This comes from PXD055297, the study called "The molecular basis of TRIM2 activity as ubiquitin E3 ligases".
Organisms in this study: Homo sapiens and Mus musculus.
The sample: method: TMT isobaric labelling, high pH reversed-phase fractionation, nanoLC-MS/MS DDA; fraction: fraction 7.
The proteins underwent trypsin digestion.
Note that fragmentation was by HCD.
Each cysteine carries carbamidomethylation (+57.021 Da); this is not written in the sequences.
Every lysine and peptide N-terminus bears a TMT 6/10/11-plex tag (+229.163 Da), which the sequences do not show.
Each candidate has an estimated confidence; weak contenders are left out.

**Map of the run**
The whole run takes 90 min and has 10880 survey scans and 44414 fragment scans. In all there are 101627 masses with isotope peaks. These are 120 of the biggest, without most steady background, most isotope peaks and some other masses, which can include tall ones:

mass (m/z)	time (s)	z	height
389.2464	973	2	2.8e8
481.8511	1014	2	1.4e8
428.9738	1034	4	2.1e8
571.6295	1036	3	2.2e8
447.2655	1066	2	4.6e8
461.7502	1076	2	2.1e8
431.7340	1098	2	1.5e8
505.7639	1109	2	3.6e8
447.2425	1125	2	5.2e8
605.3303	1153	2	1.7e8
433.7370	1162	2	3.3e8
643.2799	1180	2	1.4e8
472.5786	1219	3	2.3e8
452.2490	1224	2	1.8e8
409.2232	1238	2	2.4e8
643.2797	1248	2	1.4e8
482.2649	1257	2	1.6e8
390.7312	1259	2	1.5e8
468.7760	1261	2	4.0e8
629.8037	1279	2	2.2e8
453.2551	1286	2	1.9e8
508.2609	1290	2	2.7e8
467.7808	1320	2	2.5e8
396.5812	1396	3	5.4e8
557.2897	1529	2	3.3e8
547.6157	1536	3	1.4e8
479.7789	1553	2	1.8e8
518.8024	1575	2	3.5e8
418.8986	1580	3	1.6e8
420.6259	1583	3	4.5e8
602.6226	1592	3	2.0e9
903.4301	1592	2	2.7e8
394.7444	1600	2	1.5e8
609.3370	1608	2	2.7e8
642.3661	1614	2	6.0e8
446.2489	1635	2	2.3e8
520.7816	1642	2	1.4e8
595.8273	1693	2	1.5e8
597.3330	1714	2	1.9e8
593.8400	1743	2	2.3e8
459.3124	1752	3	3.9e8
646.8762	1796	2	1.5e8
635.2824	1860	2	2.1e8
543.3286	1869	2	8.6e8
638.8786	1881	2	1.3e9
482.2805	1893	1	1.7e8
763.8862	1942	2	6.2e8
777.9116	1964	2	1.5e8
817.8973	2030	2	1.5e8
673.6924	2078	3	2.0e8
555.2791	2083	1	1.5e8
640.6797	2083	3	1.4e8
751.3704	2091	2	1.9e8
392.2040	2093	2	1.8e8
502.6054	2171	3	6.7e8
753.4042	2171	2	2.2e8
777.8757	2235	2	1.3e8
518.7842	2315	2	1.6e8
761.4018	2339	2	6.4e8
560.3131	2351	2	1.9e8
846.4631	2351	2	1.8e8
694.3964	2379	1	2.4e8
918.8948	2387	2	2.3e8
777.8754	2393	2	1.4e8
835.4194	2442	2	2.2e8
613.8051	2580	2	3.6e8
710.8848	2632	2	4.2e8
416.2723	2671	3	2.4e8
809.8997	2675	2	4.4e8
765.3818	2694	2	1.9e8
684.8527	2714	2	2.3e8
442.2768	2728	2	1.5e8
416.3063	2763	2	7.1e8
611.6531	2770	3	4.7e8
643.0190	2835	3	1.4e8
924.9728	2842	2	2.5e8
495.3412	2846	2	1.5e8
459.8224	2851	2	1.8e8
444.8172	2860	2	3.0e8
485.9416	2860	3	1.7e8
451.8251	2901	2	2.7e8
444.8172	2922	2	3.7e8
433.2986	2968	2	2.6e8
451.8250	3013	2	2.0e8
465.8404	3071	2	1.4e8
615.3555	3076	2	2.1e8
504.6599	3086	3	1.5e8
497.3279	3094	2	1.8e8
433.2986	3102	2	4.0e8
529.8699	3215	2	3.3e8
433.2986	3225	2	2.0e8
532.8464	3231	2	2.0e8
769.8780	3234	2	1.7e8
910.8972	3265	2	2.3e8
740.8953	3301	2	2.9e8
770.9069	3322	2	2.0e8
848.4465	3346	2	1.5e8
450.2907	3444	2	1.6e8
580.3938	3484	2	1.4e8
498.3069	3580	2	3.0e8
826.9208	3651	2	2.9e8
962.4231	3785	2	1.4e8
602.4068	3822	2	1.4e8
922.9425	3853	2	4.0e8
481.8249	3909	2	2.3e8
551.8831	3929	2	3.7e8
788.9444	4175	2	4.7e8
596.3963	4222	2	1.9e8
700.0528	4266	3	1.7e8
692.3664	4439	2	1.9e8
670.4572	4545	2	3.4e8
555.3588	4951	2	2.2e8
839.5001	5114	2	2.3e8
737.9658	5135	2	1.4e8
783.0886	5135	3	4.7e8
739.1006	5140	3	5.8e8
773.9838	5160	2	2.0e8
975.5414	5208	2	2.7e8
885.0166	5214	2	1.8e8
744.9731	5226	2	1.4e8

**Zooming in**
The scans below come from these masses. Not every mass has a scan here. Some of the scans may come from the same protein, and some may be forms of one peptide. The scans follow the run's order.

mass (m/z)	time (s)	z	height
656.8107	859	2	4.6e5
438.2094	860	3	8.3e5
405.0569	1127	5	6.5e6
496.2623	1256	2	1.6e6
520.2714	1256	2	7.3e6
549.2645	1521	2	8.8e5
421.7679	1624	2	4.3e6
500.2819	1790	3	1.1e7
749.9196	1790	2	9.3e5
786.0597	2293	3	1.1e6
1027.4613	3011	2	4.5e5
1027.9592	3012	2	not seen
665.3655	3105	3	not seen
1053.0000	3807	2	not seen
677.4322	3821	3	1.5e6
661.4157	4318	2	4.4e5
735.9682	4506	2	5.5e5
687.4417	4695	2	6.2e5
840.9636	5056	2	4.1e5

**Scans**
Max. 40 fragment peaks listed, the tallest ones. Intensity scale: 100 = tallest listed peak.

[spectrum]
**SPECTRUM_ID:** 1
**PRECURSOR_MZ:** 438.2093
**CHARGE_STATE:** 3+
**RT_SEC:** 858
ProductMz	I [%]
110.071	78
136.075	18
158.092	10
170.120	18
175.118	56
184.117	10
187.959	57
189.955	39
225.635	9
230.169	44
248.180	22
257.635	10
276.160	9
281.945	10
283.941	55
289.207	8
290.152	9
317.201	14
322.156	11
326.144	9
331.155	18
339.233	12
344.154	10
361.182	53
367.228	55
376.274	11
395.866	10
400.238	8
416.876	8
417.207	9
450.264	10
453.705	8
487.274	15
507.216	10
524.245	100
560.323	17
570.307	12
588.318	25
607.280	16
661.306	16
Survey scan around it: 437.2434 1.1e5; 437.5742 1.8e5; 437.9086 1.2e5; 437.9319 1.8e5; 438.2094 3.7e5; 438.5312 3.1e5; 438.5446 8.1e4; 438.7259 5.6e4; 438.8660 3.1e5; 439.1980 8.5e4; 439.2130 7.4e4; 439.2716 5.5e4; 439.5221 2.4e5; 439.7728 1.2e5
Ranked matches:
#1 SM(ox)STHYGER (confidence 99%)
Protein: Low-density lipoprotein receptor-related protein 2 (Lrp2, A2ARV4)
Assignments: immonium H (110.071); immonium Y (136.075); y1-NH3 (158.092); y1 (175.118); tag ion (230.169); a1 (289.207); b1 (317.201); int(STH) (326.144); y5++ (331.155); y3-NH3 (344.154); y3 (361.182); b2-CH4SO (400.238); p-CH4SO+++ (416.876); p-CH4SO+++ isotope (417.207); y4-NH3 (507.216); y4 (524.245); b4-CH4SO (588.318); y5 (661.306)

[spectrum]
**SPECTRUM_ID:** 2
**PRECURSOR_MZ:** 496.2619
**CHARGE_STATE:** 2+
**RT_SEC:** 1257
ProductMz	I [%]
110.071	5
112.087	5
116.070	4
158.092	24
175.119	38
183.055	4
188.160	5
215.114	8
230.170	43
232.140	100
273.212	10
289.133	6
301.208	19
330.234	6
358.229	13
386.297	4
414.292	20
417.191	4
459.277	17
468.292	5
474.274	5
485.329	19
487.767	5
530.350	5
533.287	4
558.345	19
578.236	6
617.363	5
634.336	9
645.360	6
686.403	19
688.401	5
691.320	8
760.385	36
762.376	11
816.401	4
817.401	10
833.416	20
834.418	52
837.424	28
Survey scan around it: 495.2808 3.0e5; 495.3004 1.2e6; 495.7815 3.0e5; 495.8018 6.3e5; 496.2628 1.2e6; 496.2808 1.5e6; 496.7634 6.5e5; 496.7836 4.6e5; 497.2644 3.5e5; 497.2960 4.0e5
Ranked matches:
#1 ALACDGR (confidence 99%)
Protein: Low-density lipoprotein receptor-related protein 2 (Lrp2, A2ARV4)
Assignments: immonium R-NH3 (112.087); y1-NH3 (158.092); y1 (175.119); y2-NH3 (215.114); tag ion (230.170); y2 (232.140); a1 (273.212); b1 (301.208); a2 (386.297); b2 (414.292); b3 (485.329); y5 (578.236); a4 (617.363); b4 (645.360); y6 (691.320); b5 (760.385); b6 (817.401)

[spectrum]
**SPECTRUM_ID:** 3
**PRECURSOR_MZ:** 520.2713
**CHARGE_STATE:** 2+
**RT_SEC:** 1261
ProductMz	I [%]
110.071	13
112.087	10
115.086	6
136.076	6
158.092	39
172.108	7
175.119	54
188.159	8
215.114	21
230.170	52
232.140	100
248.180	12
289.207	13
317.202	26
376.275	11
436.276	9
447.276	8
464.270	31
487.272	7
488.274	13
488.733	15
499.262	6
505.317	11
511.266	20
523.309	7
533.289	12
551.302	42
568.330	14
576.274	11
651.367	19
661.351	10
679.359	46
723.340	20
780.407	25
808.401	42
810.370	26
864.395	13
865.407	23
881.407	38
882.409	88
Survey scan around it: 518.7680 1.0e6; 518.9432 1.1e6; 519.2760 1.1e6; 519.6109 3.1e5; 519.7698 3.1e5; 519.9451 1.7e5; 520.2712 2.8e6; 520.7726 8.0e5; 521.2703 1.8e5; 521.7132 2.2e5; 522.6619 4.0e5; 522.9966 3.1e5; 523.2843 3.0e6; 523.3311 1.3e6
Ranked matches:
#1 SFSQEGR (confidence 99%)
Protein: RNA-binding protein Ro60 (RO60, O08848) (or a close relative)
Assignments: immonium R-NH3 (112.087); y1-NH3 (158.092); y1 (175.119); y2-NH3 (215.114); tag ion (230.170); y2 (232.140); a1 (289.207); b1 (317.202); a2 (436.276); b2 (464.270); p-H2O++ (511.266); a3 (523.309); b3-H2O (533.289); b3 (551.302); y5 (576.274); a4 (651.367); b4-H2O (661.351); b4 (679.359); y6 (723.340); a5 (780.407); b5 (808.401)

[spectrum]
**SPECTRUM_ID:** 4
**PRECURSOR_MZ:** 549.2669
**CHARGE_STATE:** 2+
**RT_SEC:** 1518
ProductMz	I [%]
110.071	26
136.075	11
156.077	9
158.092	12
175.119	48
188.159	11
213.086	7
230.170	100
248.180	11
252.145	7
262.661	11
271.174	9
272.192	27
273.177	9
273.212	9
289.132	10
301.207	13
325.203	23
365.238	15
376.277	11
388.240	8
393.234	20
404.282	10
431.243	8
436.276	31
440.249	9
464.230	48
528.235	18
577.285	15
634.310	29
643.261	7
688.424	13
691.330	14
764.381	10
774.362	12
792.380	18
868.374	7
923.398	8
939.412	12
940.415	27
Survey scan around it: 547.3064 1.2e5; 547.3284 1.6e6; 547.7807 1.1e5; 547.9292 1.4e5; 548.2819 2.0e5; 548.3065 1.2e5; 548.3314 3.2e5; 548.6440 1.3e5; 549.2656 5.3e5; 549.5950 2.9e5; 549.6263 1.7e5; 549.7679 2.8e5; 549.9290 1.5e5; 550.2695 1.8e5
Ranked matches:
#1 ASMDGTMR (confidence 99%)
Protein: Low-density lipoprotein receptor-related protein 2 (Lrp2, A2ARV4)
Assignments: y1-NH3 (158.092); y1 (175.119); tag ion (230.170); a1 (273.212); y2-NH3 (289.132); b1 (301.207); b2 (388.240); y4 (464.230); b4 (634.310); b5 (691.330); a6 (764.381); b6-H2O (774.362); b6 (792.380)

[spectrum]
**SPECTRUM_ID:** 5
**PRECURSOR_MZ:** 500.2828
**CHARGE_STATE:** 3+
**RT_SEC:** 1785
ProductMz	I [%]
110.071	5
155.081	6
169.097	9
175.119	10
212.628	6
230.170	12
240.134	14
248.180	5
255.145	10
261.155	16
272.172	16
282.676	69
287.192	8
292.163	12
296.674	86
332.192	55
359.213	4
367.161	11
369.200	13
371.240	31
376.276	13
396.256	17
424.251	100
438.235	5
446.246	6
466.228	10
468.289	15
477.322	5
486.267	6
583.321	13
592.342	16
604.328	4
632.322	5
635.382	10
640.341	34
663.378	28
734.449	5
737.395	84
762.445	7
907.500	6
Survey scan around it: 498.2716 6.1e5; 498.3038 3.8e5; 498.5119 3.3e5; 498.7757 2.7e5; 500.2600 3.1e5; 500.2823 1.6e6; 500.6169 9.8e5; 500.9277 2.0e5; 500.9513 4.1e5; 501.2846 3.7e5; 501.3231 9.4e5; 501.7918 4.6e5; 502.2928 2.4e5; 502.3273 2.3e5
Ranked matches:
#1 GHPAAVPGPDVPR (confidence 99%)
Protein: Melanoma-associated antigen E1 (Magee1, Q6PCZ4)
Assignments: immonium H (110.071); int(PG) (155.081); int(PA) (169.097); y1 (175.119); b2++ (212.628); tag ion (230.170); int(PAA) (240.134); y2-NH3 (255.145); b3++ (261.155); y2 (272.172); b1 (287.192); y5++ (292.163); b4++ (296.674); b5++ (332.192); int(PGPD) (367.161); y7++ (369.200); y3 (371.240); a2 (396.256); b2 (424.251); int(PGPDV) (466.228); y4 (486.267); y5 (583.321); b4 (592.342); a5 (635.382); y6 (640.341); b5 (663.378); a6 (734.449); y7 (737.395); b6 (762.445); y9 (907.500)

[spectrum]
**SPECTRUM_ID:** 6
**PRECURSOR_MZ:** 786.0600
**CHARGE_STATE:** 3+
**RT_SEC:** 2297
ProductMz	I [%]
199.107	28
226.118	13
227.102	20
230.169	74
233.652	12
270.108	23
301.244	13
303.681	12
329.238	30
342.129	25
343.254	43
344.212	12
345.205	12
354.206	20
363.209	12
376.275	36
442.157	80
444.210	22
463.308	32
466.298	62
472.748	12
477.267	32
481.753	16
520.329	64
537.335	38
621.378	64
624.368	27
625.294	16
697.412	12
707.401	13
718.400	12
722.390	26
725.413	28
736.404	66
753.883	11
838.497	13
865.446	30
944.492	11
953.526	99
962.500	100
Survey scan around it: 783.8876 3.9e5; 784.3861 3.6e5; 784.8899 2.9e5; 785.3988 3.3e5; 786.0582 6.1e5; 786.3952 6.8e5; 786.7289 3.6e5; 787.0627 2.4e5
Ranked matches:
#1 VHASTLDPGDGDPEDTGSK (confidence 99%)
Protein: Vacuolar fusion protein MON1 homolog B (Mon1b, Q8BMQ8)
Assignments: int(PE-CO) (199.107); int(PE) (227.102); tag ion (230.169); b2++ (233.652); int(DPG) (270.108); a1 (301.244); b4-H2O++ (303.681); b1 (329.238); int(DPE) (342.129); b5-H2O++ (354.206); b5++ (363.209); y1 (376.275); int(PGDGD) (442.157); y2 (463.308); b2 (466.298); y7-H2O++ (472.748); b7++ (477.267); y7++ (481.753); y3 (520.329); b3 (537.335); y4 (621.378); b4 (624.368); y10++ (625.294); b5-H2O (707.401); y5-H2O (718.400); b5 (725.413); y5 (736.404); b6 (838.497); y6 (865.446); y7-H2O (944.492); b7 (953.526); y7 (962.500)

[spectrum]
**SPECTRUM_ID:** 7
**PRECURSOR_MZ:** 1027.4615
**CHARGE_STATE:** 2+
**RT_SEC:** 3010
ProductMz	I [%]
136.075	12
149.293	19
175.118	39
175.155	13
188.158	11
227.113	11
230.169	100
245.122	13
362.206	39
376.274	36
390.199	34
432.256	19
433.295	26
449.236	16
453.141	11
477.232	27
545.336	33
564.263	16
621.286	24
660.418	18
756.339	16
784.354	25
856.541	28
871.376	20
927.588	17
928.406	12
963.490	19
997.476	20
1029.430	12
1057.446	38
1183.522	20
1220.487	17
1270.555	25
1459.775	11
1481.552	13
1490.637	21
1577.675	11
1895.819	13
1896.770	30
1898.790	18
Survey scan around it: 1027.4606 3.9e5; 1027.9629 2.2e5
Ranked matches:
#1 CSSGYSGEYCEIGLSR (confidence 99%)
Protein: Low-density lipoprotein receptor-related protein 2 (Lrp2, A2ARV4)
Assignments: immonium Y (136.075); y1 (175.118); tag ion (230.169); y2-NH3 (245.122); a1 (362.206); b1 (390.199); y4 (432.256); a2 (449.236); int(EYC) (453.141); b2 (477.232); y5 (545.336); b3 (564.263); b4 (621.286); b5 (784.354); b6 (871.376); b7 (928.406); y8 (997.476); b8 (1057.446); y10 (1183.522); b9 (1220.487); y11 (1270.555); y13 (1490.637); y14 (1577.675)

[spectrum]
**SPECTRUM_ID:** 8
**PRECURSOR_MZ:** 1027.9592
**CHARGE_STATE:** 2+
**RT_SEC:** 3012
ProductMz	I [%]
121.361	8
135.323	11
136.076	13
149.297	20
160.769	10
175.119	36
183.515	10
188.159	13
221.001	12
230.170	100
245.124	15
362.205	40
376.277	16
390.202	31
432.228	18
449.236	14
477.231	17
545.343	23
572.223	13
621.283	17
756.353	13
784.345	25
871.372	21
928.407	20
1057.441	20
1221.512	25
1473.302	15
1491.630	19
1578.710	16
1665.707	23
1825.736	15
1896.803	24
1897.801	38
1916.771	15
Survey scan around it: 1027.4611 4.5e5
Ranked matches:
#1 CSSGYSGEYCEIGLSR as its M+1 isotope (confidence 99%)
Protein: Low-density lipoprotein receptor-related protein 2 (Lrp2, A2ARV4)
Assignments: immonium Y (136.076); y1 (175.119); tag ion (230.170); y2-NH3 (245.124); a1 (362.205); b1 (390.202); a2 (449.236); b2 (477.231); y5 (545.343); b4 (621.283); a5 (756.353); b5 (784.345); b6 (871.372); b7 (928.407); b8 (1057.441)

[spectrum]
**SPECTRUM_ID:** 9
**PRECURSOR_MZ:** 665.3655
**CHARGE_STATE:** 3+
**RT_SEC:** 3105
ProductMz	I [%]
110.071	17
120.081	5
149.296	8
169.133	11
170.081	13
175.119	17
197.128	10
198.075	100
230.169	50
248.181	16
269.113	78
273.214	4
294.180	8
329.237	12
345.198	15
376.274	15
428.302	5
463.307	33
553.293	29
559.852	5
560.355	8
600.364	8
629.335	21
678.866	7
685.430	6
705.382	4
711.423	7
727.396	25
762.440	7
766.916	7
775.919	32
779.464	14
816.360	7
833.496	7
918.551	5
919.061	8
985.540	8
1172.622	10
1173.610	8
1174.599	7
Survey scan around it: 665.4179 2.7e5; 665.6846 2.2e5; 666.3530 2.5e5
Ranked matches: no peptide assigned

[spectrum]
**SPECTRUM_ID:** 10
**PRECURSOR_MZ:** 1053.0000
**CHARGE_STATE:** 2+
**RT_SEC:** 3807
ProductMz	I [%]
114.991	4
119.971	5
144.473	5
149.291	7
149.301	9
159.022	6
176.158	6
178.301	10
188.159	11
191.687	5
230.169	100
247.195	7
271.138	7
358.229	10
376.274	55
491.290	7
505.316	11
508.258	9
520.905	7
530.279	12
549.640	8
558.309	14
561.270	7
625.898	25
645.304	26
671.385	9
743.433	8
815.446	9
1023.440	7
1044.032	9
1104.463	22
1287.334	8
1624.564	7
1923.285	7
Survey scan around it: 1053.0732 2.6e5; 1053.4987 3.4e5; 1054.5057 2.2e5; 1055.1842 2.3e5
Ranked matches:
#1 QGDDEQSDWFYEK (confidence 99%)
Protein: G patch domain-containing protein 2 (Gpatch2, Q7TQC7)
Assignments: tag ion (230.169); b1 (358.229); y1 (376.274); y2 (505.316); b3 (530.279); b4 (645.304); y4 (815.446); b8 (1104.463)

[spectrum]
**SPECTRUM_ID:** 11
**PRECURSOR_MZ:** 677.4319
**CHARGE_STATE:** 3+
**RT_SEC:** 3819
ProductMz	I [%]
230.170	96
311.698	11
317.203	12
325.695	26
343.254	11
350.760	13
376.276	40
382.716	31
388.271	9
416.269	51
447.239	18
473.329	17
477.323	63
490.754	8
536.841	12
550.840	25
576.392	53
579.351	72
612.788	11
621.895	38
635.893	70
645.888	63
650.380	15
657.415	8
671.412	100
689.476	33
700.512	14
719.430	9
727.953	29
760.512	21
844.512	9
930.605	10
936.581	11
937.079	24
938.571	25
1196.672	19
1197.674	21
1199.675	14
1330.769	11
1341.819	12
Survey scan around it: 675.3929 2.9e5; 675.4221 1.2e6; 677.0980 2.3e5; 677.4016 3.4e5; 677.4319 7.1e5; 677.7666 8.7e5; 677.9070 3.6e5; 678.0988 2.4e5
Ranked matches:
#1 LKPSSEGLAIVTK (confidence 99%)
Protein: RNA-binding protein Ro60 (RO60, O08848)
Assignments: tag ion (230.170); b1 (343.254); b2++ (350.760); y1 (376.276); y2 (477.323); b6++ (550.840); y3 (576.392); b7++ (579.351); b8++ (635.893); b9++ (671.412); y4 (689.476); b2 (700.512); b10++ (727.953); y5 (760.512); y11 (1330.769); b9 (1341.819)

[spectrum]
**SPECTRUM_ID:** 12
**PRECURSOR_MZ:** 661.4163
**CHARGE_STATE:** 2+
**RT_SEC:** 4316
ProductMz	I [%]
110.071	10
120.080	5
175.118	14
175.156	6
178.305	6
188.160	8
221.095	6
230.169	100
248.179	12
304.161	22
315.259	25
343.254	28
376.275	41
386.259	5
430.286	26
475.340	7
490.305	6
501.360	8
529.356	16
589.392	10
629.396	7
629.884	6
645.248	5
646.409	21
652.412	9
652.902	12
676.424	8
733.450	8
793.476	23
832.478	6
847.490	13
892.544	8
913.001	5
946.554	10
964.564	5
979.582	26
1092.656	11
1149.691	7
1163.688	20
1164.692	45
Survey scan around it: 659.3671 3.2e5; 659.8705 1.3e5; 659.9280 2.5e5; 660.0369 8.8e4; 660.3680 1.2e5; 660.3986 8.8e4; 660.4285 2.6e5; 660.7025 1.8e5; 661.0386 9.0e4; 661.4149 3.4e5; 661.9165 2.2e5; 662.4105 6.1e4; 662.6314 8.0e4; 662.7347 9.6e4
Ranked matches:
#1 LSVFGNVK (confidence 99%)
Protein: Melanoma-associated antigen E1 (Magee1, Q6PCZ4)
Assignments: immonium F (120.080); tag ion (230.169); a1 (315.259); b1 (343.254); y1 (376.275); b2 (430.286); y2 (475.340); a3 (501.360); b3 (529.356); y3 (589.392); y4 (646.409); p-H2O++ (652.412); p-NH3++ (652.902); b4 (676.424); b5 (733.450); y5 (793.476); b6 (847.490); y6 (892.544); b7 (946.554); y7 (979.582)

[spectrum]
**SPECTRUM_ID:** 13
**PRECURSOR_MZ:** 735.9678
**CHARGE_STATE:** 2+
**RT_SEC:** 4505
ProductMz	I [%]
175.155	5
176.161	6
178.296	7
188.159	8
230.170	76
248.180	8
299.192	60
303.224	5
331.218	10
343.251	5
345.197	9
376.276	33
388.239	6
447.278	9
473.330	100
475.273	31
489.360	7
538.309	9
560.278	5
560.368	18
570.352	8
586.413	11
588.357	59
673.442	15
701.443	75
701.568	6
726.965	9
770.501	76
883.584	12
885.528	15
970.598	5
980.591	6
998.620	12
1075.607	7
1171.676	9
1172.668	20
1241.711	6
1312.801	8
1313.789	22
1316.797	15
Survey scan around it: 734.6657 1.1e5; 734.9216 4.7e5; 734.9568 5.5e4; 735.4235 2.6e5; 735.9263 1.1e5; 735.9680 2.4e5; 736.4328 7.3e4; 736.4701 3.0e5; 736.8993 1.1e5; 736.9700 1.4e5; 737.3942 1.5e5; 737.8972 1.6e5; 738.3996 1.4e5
Ranked matches:
#1 TGSLLPSLPK (confidence 99%)
Protein: Low-density lipoprotein receptor-related protein 2 (Lrp2, A2ARV4)
Assignments: tag ion (230.170); a1 (303.224); b1 (331.218); y1 (376.276); b2 (388.239); a3 (447.278); y2 (473.330); b3 (475.273); b4-H2O (570.352); y3 (586.413); b4 (588.357); y4 (673.442); b5 (701.443); p-H2O++ (726.965); y5 (770.501); y6 (883.584); b7 (885.528); b8 (998.620)

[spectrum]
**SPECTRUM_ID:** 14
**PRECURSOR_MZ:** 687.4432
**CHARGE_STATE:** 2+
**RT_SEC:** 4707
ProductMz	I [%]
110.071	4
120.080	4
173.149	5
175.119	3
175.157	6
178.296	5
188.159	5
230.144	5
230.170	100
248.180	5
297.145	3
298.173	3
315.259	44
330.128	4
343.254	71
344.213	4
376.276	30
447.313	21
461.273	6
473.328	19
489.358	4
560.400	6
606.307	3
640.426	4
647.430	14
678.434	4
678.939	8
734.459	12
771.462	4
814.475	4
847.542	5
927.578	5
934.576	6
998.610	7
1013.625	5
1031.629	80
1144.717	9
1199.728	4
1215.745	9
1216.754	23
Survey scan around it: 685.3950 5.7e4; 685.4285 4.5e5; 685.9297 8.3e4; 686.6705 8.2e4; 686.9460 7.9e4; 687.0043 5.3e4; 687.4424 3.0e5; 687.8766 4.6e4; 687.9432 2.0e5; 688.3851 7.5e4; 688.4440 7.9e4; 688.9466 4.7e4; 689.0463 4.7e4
Ranked matches:
#1 LPSLSSLAK (confidence 99%)
Protein: Low-density lipoprotein receptor-related protein 2 (Lrp2, A2ARV4)
Assignments: tag ion (230.170); a1 (315.259); b1 (343.254); y1 (376.276); y2 (447.313); y3 (560.400); b4 (640.426); y4 (647.430); p-H2O++ (678.434); p-NH3++ (678.939); y5 (734.459); b6 (814.475); y6 (847.542); b7 (927.578); y7 (934.576); b8 (998.610); y8-H2O (1013.625); y8 (1031.629)

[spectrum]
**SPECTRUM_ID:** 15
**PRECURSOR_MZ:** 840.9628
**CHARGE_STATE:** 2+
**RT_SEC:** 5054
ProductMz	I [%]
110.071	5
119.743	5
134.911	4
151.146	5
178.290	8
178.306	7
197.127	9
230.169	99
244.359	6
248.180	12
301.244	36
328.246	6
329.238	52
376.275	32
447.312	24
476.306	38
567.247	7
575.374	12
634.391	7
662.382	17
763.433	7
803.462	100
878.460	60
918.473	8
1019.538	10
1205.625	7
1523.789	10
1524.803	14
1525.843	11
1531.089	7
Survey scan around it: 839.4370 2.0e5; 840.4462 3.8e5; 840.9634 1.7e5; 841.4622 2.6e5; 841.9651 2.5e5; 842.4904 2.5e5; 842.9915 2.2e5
Ranked matches:
#1 VFWTDPMQAK (confidence 99%)
Protein: Low-density lipoprotein receptor-related protein 2 (Lrp2, A2ARV4)
Assignments: tag ion (230.169); a1 (301.244); b1 (329.238); y1 (376.275); y2 (447.312); b2 (476.306); y3 (575.374); a3 (634.391); b3 (662.382); b4 (763.433); y5 (803.462); b5 (878.460); y7 (1019.538); y8 (1205.625)

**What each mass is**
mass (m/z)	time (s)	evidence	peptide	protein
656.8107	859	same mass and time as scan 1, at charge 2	SM(ox)STHYGER	Lrp2
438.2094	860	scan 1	SM(ox)STHYGER	Lrp2
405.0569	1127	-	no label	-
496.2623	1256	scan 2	ALACDGR	Lrp2
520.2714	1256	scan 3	SFSQEGR	RO60 (or a close relative)
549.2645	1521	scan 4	ASMDGTMR	Lrp2
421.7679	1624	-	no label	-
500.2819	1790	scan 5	GHPAAVPGPDVPR	Magee1
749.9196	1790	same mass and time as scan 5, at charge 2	GHPAAVPGPDVPR	Magee1
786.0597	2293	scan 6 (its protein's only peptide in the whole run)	VHASTLDPGDGDPEDTGSK	Mon1b (rests on one peptide)
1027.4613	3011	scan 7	CSSGYSGEYCEIGLSR	Lrp2
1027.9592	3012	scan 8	CSSGYSGEYCEIGLSR as its M+1 isotope	Lrp2
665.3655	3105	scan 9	no label	-
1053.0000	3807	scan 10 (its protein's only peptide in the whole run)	QGDDEQSDWFYEK	Gpatch2 (rests on one peptide)
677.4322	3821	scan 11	LKPSSEGLAIVTK	RO60
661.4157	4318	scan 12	LSVFGNVK	Magee1
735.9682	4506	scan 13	TGSLLPSLPK	Lrp2
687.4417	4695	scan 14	LPSLSSLAK	Lrp2
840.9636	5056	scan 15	VFWTDPMQAK	Lrp2

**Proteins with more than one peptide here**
- Scans 1, 2, 4, 7, 8, 13, 14 and 15: 7 peptides of Low-density lipoprotein receptor-related protein 2 (Lrp2, A2ARV4). These scans cover residues 437-446, 1583-1590, 3816-3822, 4040-4048, 4403-4418 and 4452-4470 of its 4660 residues.
- Scans 3 and 11: 2 peptides of RNA-binding protein Ro60 (RO60, O08848). These scans cover residues 79-85 and 188-200 of its 538 residues. 1 of the peptides could also come from a close relative.
- Scans 5 and 12: 2 peptides of Melanoma-associated antigen E1 (Magee1, Q6PCZ4). These scans cover residues 25-37 and 586-593 of its 918 residues.